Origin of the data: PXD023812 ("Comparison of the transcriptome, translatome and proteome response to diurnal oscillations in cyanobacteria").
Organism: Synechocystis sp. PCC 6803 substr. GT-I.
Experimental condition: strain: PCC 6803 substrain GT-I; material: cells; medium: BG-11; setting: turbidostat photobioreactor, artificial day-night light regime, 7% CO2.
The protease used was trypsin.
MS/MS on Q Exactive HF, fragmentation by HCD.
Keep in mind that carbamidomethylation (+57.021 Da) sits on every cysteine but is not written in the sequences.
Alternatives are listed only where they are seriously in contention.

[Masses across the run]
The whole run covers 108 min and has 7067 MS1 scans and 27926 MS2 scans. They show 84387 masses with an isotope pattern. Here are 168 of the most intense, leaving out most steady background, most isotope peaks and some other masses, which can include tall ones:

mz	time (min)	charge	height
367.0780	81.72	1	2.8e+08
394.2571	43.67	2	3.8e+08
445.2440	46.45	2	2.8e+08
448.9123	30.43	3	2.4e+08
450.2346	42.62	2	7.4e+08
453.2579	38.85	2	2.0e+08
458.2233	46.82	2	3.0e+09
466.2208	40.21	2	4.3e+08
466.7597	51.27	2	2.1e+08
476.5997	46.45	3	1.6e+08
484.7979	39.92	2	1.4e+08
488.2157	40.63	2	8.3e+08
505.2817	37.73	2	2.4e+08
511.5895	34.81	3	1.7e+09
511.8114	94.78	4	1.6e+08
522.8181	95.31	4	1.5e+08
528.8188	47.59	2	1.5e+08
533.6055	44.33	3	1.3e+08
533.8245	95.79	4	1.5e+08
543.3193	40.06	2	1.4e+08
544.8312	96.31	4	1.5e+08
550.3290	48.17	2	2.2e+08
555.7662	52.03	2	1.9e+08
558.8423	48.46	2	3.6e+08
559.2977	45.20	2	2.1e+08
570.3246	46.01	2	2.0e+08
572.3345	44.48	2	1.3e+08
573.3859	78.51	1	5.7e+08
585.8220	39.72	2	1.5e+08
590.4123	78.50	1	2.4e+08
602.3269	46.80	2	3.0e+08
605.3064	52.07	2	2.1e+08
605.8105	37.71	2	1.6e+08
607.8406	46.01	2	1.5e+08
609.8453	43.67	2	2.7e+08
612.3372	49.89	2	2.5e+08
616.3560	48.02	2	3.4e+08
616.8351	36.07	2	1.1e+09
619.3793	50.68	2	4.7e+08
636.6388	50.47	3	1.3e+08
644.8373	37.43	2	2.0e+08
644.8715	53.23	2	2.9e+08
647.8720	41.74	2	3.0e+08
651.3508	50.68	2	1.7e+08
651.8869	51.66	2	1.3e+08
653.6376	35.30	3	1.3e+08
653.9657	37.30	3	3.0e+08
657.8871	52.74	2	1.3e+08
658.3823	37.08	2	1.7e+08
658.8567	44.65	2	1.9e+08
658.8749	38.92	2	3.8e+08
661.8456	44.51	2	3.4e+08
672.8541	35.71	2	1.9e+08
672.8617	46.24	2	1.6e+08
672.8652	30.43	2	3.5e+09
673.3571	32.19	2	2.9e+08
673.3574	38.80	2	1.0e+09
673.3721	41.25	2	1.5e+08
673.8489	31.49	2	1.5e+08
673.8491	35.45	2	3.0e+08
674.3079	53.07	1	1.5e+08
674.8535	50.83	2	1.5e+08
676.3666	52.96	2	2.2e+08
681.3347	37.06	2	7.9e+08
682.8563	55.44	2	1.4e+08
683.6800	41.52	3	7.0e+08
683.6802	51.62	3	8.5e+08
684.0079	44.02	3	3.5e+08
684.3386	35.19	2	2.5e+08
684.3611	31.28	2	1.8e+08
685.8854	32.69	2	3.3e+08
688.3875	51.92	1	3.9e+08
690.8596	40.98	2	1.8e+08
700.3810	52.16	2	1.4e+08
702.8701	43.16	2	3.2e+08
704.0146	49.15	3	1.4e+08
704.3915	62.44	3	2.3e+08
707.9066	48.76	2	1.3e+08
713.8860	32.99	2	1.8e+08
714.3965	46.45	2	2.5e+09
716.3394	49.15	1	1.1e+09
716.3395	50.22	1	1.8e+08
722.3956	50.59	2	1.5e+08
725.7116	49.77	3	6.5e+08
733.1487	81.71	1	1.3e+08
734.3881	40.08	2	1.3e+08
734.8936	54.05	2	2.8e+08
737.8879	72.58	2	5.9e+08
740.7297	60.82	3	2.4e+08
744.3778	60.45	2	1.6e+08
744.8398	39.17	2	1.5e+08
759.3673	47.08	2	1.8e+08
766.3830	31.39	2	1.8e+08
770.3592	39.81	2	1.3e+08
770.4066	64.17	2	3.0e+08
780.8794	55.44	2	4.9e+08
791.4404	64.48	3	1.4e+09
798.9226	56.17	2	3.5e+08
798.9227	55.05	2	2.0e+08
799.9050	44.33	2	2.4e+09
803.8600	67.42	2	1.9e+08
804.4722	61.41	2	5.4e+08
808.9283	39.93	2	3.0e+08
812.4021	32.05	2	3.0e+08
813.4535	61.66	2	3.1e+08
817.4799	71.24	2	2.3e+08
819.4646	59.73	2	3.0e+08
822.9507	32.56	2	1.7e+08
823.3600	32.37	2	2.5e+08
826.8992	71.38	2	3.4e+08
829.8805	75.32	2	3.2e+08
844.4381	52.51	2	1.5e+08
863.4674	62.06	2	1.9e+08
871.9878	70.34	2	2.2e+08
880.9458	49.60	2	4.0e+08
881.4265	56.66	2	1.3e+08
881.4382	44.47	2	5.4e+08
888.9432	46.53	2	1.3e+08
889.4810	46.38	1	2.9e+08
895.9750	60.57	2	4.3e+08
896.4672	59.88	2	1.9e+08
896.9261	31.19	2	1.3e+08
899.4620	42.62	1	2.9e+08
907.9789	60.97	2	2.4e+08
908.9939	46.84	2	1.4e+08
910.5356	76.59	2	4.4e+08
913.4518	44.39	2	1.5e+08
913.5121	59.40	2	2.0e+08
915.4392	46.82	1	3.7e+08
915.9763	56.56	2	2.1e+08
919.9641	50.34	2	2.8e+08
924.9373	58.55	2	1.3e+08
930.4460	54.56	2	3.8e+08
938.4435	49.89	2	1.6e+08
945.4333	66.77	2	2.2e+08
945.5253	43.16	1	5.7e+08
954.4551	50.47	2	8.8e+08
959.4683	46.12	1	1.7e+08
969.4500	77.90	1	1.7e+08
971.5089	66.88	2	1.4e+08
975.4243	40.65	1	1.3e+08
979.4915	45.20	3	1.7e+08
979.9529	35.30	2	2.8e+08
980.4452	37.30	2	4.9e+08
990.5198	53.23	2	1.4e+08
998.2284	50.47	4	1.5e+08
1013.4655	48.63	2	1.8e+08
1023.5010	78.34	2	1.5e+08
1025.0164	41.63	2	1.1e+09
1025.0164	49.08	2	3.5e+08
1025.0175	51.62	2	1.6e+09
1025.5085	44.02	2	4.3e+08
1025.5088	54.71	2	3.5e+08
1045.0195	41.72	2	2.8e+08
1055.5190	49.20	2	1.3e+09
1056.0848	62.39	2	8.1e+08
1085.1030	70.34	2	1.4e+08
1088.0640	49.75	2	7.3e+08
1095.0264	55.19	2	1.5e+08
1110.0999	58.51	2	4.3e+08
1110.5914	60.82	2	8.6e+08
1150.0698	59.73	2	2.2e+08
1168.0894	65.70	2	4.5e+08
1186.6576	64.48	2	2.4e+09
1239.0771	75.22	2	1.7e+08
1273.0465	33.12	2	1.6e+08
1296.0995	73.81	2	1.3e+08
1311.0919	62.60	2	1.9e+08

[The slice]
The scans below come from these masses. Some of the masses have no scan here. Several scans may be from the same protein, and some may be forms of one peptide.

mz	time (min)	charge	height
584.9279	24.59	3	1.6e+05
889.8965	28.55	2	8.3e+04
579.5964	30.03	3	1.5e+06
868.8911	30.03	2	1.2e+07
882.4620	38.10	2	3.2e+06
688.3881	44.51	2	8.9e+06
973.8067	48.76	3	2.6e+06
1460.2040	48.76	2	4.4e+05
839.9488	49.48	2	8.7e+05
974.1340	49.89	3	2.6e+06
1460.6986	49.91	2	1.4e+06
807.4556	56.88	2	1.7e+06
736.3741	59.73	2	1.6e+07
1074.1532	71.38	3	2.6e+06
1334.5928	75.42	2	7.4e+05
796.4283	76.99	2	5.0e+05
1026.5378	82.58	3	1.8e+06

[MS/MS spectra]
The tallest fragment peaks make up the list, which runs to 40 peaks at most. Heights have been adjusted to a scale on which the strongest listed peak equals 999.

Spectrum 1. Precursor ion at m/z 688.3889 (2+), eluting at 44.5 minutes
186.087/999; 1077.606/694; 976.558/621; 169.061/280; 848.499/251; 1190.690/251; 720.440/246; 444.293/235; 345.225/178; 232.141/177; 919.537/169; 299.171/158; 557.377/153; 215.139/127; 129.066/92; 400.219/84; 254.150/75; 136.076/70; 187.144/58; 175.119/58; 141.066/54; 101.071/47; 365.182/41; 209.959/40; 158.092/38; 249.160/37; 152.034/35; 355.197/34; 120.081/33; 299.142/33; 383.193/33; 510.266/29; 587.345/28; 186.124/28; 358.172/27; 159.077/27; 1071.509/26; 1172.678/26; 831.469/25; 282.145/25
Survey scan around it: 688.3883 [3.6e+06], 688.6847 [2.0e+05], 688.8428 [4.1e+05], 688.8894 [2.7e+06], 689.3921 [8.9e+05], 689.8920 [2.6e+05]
Annotated peaks: 175.119 = y1 +R | 232.141 = y2 +G | 345.225 = y3 +L | 444.293 = y4 +V | 557.377 = y5 +I | 720.440 = y6 +Y | 848.499 = y7 +Q | 919.537 = y8 +A | 976.558 = y9 +G | 1077.606 = y10 +T | 1190.690 = y11 +L | 186.087 = b2 +GQ | 299.171 = b3 +L | 400.219 = b4 +T | 831.469 = y7-NH3 | 1172.678 = y11-H2O | 169.061 = b2-NH3 | 282.145 = b3-NH3 | 383.193 = b4-NH3 | 510.266 = b6-H2O | 158.092 = a2 | 129.066 = internal GA | 141.066 = internal TG-H2O | 159.077 = internal TG | 187.144 = internal LT-CO | 215.139 = internal LT | 358.172 = internal TGAQ | 101.071 = imm(Q) | 136.076 = imm(Y)
Peptide matches: {"GQLTGAQYIVLGR": "very high"}
Protein: Sll1835 protein (sll1835, P73111)

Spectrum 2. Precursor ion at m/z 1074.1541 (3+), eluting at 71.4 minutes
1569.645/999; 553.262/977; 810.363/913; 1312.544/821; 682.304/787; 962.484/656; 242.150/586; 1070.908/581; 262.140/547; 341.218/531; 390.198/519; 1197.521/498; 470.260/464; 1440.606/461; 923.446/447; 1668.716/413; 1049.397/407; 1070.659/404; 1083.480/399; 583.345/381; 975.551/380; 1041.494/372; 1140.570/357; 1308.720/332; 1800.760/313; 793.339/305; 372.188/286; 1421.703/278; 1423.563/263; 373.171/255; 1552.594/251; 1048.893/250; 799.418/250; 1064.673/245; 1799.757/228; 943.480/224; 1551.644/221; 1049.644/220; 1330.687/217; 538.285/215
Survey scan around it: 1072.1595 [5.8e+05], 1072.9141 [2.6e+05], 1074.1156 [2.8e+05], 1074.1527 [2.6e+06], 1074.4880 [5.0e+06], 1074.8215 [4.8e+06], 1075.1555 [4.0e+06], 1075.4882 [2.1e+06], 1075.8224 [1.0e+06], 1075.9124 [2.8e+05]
Annotated peaks: 262.140 = y2 +DK | 390.198 = y3 +Q | 553.262 = y4 +Y | 682.304 = y5 +E | 810.363 = y6 +Q | 923.446 = y7 +I | 1083.480 = y8 +C | 1197.521 = y9 +N | 1312.544 = y10 +D | 1440.606 = y11 +Q | 1569.645 = y12 +E | 1668.716 = y13 +V | 1799.757 = y14 +M | 242.150 = b3 +AGL | 341.218 = b4 +V | 470.260 = b5 +E | 583.345 = b6 +I | 799.418 = b8 +TD | 962.484 = b9 +Y | 1421.703 = b13 | 372.188 = y3-H2O | 373.171 = y3-NH3 | 793.339 = y6-NH3 | 1551.644 = y12-H2O | 1800.760 = y14 isotope
Peptide matches: {"AGLVEITDYLSCVMVEQDNCIQEYQDK": "very high"}
Protein: Sll1835 protein (sll1835, P73111)

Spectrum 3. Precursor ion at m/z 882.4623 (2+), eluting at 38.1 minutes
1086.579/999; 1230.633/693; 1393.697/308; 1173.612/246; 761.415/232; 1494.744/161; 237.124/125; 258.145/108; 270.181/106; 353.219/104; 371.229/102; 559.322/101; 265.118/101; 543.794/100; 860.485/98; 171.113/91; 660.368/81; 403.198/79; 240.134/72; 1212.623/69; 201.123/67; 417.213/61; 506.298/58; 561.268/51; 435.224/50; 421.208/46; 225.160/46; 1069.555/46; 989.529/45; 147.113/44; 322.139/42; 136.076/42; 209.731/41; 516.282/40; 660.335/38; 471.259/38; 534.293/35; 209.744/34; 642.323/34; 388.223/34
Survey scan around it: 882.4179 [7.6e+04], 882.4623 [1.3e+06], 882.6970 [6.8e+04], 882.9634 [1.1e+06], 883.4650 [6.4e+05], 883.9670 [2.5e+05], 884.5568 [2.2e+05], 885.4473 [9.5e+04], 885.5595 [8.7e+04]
Annotated peaks: 147.113 = y1 +K | 559.322 = y6 | 660.368 = y7 +T | 761.415 = y8 +T | 860.485 = y9 +V | 989.529 = y10 +E | 1086.579 = y11 +P | 543.794 = y11++ | 1173.612 = y12 +S | 1230.633 = y13 +G | 1393.697 = y14 +Y | 1494.744 = y15 +T | 171.113 = b2 +IG | 270.181 = b3 +V | 371.229 = b4 +T | 534.293 = b5 +Y | 1069.555 = y11-NH3 | 1212.623 = y13-H2O | 353.219 = b4-H2O | 516.282 = b5-H2O | 660.335 = b7-H2O | 506.298 = a5 | 201.123 = internal VT | 237.124 = internal TY-CO | 240.134 = internal GVT-H2O | 258.145 = internal GVT | 265.118 = internal TY | 322.139 = internal TYG | 421.208 = internal GVTY | 136.076 = imm(Y)
Peptide matches: {"IGVTYGSPEVTTGGNALK": "very high"}
Protein: Protein RecA (recA, P74737)

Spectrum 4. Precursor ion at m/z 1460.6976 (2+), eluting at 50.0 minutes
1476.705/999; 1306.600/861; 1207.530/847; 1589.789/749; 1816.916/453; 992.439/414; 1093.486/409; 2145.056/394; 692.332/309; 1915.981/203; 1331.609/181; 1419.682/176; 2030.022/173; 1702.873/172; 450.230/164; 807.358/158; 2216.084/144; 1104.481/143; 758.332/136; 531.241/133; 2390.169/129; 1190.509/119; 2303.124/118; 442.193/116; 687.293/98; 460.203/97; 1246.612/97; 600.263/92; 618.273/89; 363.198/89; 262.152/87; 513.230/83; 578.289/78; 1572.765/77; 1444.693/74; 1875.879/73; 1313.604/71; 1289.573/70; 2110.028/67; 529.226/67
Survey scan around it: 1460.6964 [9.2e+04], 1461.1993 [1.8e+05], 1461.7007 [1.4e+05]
Annotated peaks: 262.152 = y2 +SR | 363.198 = y3 +T | 450.230 = y4 +S | 578.289 = y5 +Q | 692.332 = y6 +N | 807.358 = y7 +D | 992.439 = y9 +GQ | 1093.486 = y10 +T | 1207.530 = y11 +N | 1306.600 = y12 +V | 1419.682 = y13 +I | 1476.705 = y14 +G | 1589.789 = y15 +L | 1702.873 = y16 +I | 1816.916 = y17 +N | 1915.981 = y18 +V | 2030.022 = y19 +N | 2145.056 = y20 +N[Deamidated] | 2216.084 = y21 +A | 2303.124 = y22 +S | 2390.169 = y23 +S | 460.203 = b5 | 531.241 = b6 +A | 618.273 = b7 +S | 1104.481 = b12 | 1331.609 = b14 +NI | 1444.693 = b15 +L | 1190.509 = y11-NH3 | 1289.573 = y12-NH3 | 1572.765 = y15-NH3 | 442.193 = b5-H2O | 513.230 = b6-H2O | 600.263 = b7-H2O | 687.293 = b8-H2O | 758.332 = b9-H2O | 1313.604 = b14-H2O
Peptide matches: {"ATDTAASSAN[Deamidated]NVNILGIVNTGQDNQSTSR": "high", "ATDTAASSANN[Deamidated]VNILGIVNTGQDNQSTSR": "very low"}
The fragments leave the site open.
Protein: Sll1835 protein (sll1835, P73111)

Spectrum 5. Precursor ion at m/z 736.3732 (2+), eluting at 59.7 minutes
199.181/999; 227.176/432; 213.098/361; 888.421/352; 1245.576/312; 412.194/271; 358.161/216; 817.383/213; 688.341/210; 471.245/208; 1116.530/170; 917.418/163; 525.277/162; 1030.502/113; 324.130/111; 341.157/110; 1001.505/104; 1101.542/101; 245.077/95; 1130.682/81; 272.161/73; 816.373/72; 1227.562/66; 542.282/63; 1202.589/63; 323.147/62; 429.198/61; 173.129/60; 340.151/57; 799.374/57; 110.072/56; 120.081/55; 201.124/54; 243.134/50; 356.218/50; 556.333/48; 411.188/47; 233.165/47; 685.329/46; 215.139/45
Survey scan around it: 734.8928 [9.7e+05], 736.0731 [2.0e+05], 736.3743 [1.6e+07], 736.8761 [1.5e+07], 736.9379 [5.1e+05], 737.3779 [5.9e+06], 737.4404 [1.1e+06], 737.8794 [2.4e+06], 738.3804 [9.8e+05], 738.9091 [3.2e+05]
Annotated peaks: 213.098 = y2 +HG | 341.157 = y3 +Q | 412.194 = y4 +A | 525.277 = y5 +L | 688.341 = y6 +Y | 817.383 = y7 +E | 888.421 = y8 +A | 1001.505 = y9 +L | 1116.530 = y10 +D | 1245.576 = y11 +E | 227.176 = b2 +LI | 356.218 = b3 +E | 471.245 = b4 +D | 323.147 = y3-H2O | 324.130 = y3-NH3 | 799.374 = y7-H2O | 1227.562 = y11-H2O | 199.181 = a2 | 215.139 = internal IE-CO | 243.134 = internal IE | 245.077 = internal ED | 340.151 = internal IED-H2O | 358.161 = internal IED | 429.198 = internal EDLA | 110.072 = imm(H)
Peptide matches: {"LIEDLAEYLAQHG": "very high"}
Protein: Slr1533 protein (slr1533, P74219)

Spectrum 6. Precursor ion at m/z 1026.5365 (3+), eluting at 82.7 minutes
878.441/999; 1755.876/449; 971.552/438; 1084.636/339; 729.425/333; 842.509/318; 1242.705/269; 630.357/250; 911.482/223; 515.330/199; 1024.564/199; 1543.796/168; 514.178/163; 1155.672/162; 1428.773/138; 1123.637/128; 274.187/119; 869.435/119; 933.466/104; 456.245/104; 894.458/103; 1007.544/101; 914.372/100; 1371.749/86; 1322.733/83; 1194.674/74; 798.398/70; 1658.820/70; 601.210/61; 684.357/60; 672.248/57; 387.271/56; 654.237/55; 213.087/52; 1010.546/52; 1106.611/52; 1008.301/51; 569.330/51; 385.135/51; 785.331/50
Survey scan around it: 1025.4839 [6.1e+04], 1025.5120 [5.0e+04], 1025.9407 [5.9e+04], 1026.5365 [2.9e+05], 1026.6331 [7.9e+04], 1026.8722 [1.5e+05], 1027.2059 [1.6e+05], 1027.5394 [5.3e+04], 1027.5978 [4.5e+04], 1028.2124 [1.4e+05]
Annotated peaks: 274.187 = y2 +VR | 387.271 = y3 +L | 515.330 = y4 +Q | 630.357 = y5 +D | 729.425 = y6 +V | 842.509 = y7 +I | 971.552 = y8 +E | 1084.636 = y9 +L | 1155.672 = y10 +A | 1242.705 = y11 +S | 1371.749 = y12 +E | 1428.773 = y13 +G | 1543.796 = y14 +N[Deamidated] | 1658.820 = y15 +D | 1755.876 = y16 +P | 878.441 = y16++ | 456.245 = b5 | 569.330 = b6 +I | 684.357 = b7 +D | 798.398 = b8 +N | 911.482 = b9 +L | 1024.564 = b10 +L | 1123.637 = b11 +V | 1194.674 = b12 +A | 1322.733 = b13 +Q | 869.435 = y16-H2O++ | 933.466 = y17-H2O++ | 894.458 = b9-NH3 | 1007.544 = b10-NH3 | 1106.611 = b11-NH3 | 213.087 = internal PD | 385.135 = internal PDN[Deamidated]G | 514.178 = internal PDN[Deamidated]GE | 601.210 = internal PDN[Deamidated]GES
Peptide matches: {"ALGVDIDNLLVAQPDN[Deamidated]GESALEIVDQLVR": "high"}
Protein: Protein RecA (recA, P74737)

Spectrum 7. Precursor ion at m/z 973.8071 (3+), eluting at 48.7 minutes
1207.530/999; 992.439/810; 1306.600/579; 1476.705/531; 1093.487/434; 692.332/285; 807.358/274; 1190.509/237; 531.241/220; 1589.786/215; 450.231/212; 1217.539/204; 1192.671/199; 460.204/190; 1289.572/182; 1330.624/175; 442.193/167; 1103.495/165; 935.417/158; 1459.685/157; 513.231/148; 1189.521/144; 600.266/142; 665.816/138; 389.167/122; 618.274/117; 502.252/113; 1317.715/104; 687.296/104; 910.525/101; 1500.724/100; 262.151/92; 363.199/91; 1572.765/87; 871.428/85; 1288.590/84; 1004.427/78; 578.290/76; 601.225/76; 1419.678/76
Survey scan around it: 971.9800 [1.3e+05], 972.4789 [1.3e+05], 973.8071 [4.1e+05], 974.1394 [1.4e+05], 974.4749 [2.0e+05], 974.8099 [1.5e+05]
Relative to scan 4, this peptide measures about 0.98 Da lighter. The peaks in common include that scan's y7, y9, y10, y11, y12, y13, y14 and y15. Shifted by that mass: that scan's b12 to 1103.495, b14 to 1330.624.
Annotated peaks: 262.151 = y2 +SR | 363.199 = y3 +T | 450.231 = y4 +S | 578.290 = y5 +Q | 692.332 = y6 +N | 807.358 = y7 +D | 935.417 = y8 +Q | 992.439 = y9 +G | 1093.487 = y10 +T | 1207.530 = y11 +N | 1306.600 = y12 +V | 1419.678 = y13 +I | 1476.705 = y14 +G | 1589.786 = y15 +L | 389.167 = b4 | 460.204 = b5 +A | 531.241 = b6 +A | 618.274 = b7 +S | 1004.427 = b11 | 1103.495 = b12 +V | 1217.539 = b13 +N | 1330.624 = b14 +I | 1500.724 = b16 +LG | 1189.521 = y11-H2O | 1190.509 = y11-NH3 | 1288.590 = y12-H2O | 1289.572 = y12-NH3 | 1459.685 = y14-NH3 | 1572.765 = y15-NH3 | 442.193 = b5-H2O | 513.231 = b6-H2O | 600.266 = b7-H2O | 687.296 = b8-H2O
Peptide matches: {"ATDTAASSANNVNILGIVNTGQDNQSTSR": "very high"}
Protein: Sll1835 protein (sll1835, P73111)

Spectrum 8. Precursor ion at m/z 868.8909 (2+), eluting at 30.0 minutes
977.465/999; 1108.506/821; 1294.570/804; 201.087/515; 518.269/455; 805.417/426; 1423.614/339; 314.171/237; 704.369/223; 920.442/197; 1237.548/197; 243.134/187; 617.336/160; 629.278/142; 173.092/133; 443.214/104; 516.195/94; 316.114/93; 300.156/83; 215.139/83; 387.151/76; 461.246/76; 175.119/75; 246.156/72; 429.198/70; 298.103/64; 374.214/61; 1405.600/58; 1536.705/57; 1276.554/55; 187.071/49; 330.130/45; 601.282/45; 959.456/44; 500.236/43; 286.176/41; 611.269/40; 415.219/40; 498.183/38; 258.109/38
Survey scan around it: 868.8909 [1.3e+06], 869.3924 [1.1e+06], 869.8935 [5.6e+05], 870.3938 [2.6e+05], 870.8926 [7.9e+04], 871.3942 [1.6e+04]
Annotated peaks: 175.119 = y1 +R | 246.156 = y2 +A | 374.214 = y3 +Q | 461.246 = y4 +S | 518.269 = y5 +G | 617.336 = y6 +V | 704.369 = y7 +S | 805.417 = y8 +T | 920.442 = y9 +D | 977.465 = y10 +G | 1108.506 = y11 +M | 1237.548 = y12 +E | 1294.570 = y13 +G | 1423.614 = y14 +E | 1536.705 = y15 +I | 201.087 = b2 +AE | 314.171 = b3 +I | 443.214 = b4 +E | 500.236 = b5 +G | 629.278 = b6 +E | 959.456 = y10-H2O | 1405.600 = y14-H2O | 611.269 = b6-H2O | 173.092 = a2 | 286.176 = a3 | 415.219 = a4 | 601.282 = a6 | 187.071 = internal EG | 215.139 = internal EI-CO | 243.134 = internal EI | 298.103 = internal EGE-H2O | 300.156 = internal IEG | 316.114 = internal EGE | 429.198 = internal EIEG
Peptide matches: {"AEIEGEMGDTSVGSQAR": "very high"}
Protein: Protein RecA (recA, P74737)

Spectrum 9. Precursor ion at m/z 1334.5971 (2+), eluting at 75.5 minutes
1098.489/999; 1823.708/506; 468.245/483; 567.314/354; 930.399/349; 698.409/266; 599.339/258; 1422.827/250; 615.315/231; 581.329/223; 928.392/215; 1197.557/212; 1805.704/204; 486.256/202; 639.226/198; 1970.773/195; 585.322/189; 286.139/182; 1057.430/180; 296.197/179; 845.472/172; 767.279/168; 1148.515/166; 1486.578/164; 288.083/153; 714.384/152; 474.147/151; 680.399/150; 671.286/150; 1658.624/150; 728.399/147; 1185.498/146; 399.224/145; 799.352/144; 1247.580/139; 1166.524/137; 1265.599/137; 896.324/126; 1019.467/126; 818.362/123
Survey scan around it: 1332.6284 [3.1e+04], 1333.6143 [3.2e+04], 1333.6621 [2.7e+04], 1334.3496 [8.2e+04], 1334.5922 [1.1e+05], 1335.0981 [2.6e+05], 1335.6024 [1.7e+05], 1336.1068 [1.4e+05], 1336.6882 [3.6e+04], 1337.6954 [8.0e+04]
Annotated peaks: 639.226 = y6 | 767.279 = y7 +Q | 896.324 = y8 +E | 1823.708 = y17 | 1970.773 = y18 +F | 599.339 = b6 | 698.409 = b7 +V | 845.472 = b8 +F | 1805.704 = y17-H2O | 296.197 = b3-H2O | 581.329 = b6-H2O | 680.399 = b7-H2O | 286.139 = internal VN[Deamidated]A | 288.083 = internal DGD | 399.224 = internal LVN[Deamidated]A | 671.286 = internal PVETED
Peptide matches: {"LSLVN[Deamidated]AVFPVETEDGAEEQGEDGDF": "high"}
Protein: Protein RecA (recA, P74737)

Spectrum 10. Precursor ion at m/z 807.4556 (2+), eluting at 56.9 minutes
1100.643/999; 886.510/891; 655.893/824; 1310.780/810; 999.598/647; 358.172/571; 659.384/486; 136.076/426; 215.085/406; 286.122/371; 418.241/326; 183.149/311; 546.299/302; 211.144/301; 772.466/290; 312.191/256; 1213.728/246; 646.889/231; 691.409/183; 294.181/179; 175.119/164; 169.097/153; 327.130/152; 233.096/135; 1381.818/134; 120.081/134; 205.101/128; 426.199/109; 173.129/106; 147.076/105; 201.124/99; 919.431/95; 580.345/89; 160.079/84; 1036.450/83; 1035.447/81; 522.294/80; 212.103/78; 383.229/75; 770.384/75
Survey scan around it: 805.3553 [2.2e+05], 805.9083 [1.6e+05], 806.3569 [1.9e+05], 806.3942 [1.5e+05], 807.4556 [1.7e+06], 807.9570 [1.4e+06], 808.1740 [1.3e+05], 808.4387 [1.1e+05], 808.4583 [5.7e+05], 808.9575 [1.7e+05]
Annotated peaks: 175.119 = y1 +R | 418.241 = y4 +GSV | 546.299 = y5 +Q | 659.384 = y6 +L | 772.466 = y7 +L | 886.510 = y8 +N | 999.598 = y9 +L | 1100.643 = y10 +T | 1213.728 = y11 +L | 1310.780 = y12 +P | 655.893 = y12++ | 1381.818 = y13 +A | 691.409 = y13++ | 233.096 = b2 +MT | 646.889 = y12-H2O++ | 215.085 = b2-H2O | 286.122 = b3-H2O | 205.101 = a2 | 169.097 = internal AP | 183.149 = internal PL-CO | 211.144 = internal PL | 294.181 = internal PLT-H2O | 312.191 = internal PLT | 383.229 = internal TAPL
Peptide matches: {"MTAPLTLNLLQGSVR": "very high"}
Protein: Slr1533 protein (slr1533, P74219)

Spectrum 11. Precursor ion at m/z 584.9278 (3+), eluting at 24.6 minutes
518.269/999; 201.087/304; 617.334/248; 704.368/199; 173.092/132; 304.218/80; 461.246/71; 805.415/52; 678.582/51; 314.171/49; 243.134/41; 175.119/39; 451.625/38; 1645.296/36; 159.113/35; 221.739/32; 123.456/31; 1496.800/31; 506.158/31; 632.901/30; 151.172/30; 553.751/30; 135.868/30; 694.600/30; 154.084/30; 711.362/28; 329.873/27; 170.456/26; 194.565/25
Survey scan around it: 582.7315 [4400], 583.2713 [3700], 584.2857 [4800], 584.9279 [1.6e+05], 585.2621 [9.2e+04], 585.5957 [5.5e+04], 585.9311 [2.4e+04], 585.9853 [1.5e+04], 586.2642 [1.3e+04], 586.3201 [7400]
Relative to scan 8, this peptide measures about 15.99 Da heavier. The peaks in common include that scan's b2, b3, y1, y4, y5, y6, y7 and y8.
Annotated peaks: 175.119 = y1 +R | 461.246 = y4 +SQA | 518.269 = y5 +G | 617.334 = y6 +V | 704.368 = y7 +S | 805.415 = y8 +T | 201.087 = b2 +AE | 314.171 = b3 +I | 553.751 = y11-H2O++ | 173.092 = a2 | 243.134 = internal EI
Peptide matches: {"AEIEGEM[Oxidation]GDTSVGSQAR": "very high"}
Protein: Protein RecA (recA, P74737)

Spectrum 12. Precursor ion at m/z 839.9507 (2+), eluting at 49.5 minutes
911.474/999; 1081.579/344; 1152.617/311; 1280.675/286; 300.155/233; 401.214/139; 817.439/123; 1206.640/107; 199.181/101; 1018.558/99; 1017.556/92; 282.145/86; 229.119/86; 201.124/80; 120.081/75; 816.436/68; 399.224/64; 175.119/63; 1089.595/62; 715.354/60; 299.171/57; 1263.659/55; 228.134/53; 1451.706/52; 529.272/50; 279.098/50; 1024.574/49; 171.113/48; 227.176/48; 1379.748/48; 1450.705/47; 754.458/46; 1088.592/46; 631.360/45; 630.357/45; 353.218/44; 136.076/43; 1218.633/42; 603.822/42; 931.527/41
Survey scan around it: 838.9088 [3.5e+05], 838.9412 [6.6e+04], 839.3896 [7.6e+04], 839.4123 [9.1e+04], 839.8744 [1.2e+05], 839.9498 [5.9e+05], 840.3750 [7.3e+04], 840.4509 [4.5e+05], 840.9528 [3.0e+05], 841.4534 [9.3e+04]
Annotated peaks: 175.119 = y1 +R | 401.214 = y3 +PE | 529.272 = y4 +Q | 715.354 = y5 +W | 911.474 = y7 +PV | 1081.579 = y9 +GI | 1152.617 = y10 +A | 1280.675 = y11 +Q | 1379.748 = y12 +V | 229.119 = b2 +EV | 300.155 = b3 +A | 399.224 = b4 +V | 1263.659 = y11-NH3 | 282.145 = b3-H2O | 201.124 = a2 | 171.113 = internal VA | 228.134 = internal VQ | 299.171 = internal AVQ
Peptide matches: {"EVAVQAGIPVWQPER": "very high"}
Protein: Methionyl-tRNA formyltransferase (fmt, Q55163)

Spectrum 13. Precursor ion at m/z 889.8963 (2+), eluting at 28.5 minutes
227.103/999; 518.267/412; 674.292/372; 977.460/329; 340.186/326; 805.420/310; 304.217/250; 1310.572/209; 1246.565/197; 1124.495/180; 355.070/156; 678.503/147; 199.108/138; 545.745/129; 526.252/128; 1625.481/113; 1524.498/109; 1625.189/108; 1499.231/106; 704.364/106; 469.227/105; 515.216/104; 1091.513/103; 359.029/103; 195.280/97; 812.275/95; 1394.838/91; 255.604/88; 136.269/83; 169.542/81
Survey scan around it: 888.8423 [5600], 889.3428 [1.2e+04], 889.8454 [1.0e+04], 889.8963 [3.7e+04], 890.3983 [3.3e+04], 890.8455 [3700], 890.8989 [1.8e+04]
Compared with scan 11, this peptide measures about 26.02 Da heavier. Recurring here: that scan's y5, y7 and y8. Shifted by that mass: scan 11's b2 to 227.103, b3 to 340.186.
Annotated peaks: 518.267 = y5 | 704.364 = y7 +SV | 805.420 = y8 +T | 977.460 = y10 +GD | 1124.495 = y11 +M[Oxidation] | 1310.572 = y13 +GE | 227.103 = b2 +[Delta:H(2)C(2)]-AE | 340.186 = b3 +I | 469.227 = b4 +E | 526.252 = b5 +G | 1246.565 = y13-CH4SO | 199.108 = a2
Peptide matches: {"[Delta:H(2)C(2)]-AEIEGEM[Oxidation]GDTSVGSQAR": "high"}
Protein: Protein RecA (recA, P74737)

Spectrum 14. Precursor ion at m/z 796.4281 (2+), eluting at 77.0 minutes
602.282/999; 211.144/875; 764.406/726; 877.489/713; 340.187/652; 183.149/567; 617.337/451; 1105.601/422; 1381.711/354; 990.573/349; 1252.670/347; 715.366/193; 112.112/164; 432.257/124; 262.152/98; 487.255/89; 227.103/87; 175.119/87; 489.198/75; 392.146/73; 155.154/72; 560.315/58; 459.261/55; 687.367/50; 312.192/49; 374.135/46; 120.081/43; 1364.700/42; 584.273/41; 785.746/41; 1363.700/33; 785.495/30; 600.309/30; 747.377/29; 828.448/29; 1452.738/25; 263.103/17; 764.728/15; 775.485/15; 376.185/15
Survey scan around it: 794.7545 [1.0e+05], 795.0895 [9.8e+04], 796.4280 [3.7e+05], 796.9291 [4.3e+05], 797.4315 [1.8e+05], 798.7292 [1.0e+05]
Annotated peaks: 175.119 = y1 +R | 262.152 = y2 +S | 432.257 = y4 +GI | 560.315 = y5 +Q | 617.337 = y6 +G | 764.406 = y7 +F | 877.489 = y8 +I | 990.573 = y9 +I | 1105.601 = y10 +D | 1252.670 = y11 +F | 1381.711 = y12 +E | 1452.738 = y13 +A | 211.144 = b2 +[Delta:H(2)C(2)]-IA | 340.187 = b3 +E | 487.255 = b4 +F | 602.282 = b5 +D | 715.366 = b6 +I | 828.448 = b7 +I | 600.309 = y6-NH3 | 747.377 = y7-NH3 | 1363.700 = y12-H2O | 584.273 = b5-H2O | 112.112 = a1 | 183.149 = a2 | 312.192 = a3 | 459.261 = a4 | 687.367 = a6 | 263.103 = internal FD | 374.135 = internal EFD-H2O | 376.185 = internal FDI | 392.146 = internal EFD | 120.081 = imm(F) | 1364.700 = y12-H2O isotope
Peptide matches: {"[Delta:H(2)C(2)]-IAEFDIIFGQGISR": "high"}
Protein: Protein RecA (recA, P74737)

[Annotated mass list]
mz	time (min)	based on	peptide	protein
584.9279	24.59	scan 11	AEIEGEM[Oxidation]GDTSVGSQAR	recA
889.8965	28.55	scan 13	[Delta:H(2)C(2)]-AEIEGEM[Oxidation]GDTSVGSQAR	recA
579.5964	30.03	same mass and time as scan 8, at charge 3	AEIEGEMGDTSVGSQAR	recA
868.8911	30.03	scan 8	AEIEGEMGDTSVGSQAR	recA
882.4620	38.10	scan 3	IGVTYGSPEVTTGGNALK	recA
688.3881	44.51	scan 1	GQLTGAQYIVLGR	Sll1835 protein (P73111)
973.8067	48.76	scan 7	ATDTAASSANNVNILGIVNTGQDNQSTSR	Sll1835 protein (P73111)
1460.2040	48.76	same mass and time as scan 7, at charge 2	ATDTAASSANNVNILGIVNTGQDNQSTSR	Sll1835 protein (P73111)
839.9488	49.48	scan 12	EVAVQAGIPVWQPER	fmt
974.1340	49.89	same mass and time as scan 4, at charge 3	ATDTAASSAN[Deamidated]NVNILGIVNTGQDNQSTSR (site uncertain)	Sll1835 protein (P73111)
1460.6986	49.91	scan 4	ATDTAASSAN[Deamidated]NVNILGIVNTGQDNQSTSR (site uncertain)	Sll1835 protein (P73111)
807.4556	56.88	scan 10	MTAPLTLNLLQGSVR	Slr1533 protein (P74219)
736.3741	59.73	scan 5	LIEDLAEYLAQHG	Slr1533 protein (P74219)
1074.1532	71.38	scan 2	AGLVEITDYLSCVMVEQDNCIQEYQDK	Sll1835 protein (P73111)
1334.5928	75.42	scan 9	LSLVN[Deamidated]AVFPVETEDGAEEQGEDGDF	recA
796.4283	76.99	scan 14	[Delta:H(2)C(2)]-IAEFDIIFGQGISR	recA
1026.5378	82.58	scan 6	ALGVDIDNLLVAQPDN[Deamidated]GESALEIVDQLVR	recA

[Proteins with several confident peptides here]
- Scans 1, 2, 4 and 7: 3 peptides of Sll1835 protein (sll1835, P73111). These scans cover residues 112-124, 187-215 and 224-250 of its 265 residues.
- Scans 3, 6, 8, 9, 11, 13 and 14: 5 peptides of Protein RecA (recA, P74737). These scans cover residues 108-136, 155-171, 201-218, 260-273 and 330-354 of its 354 residues.
- Scans 5 and 10: 2 peptides of Slr1533 protein (slr1533, P74219). These scans cover residues 1-15 and 103-115 of its 115 residues.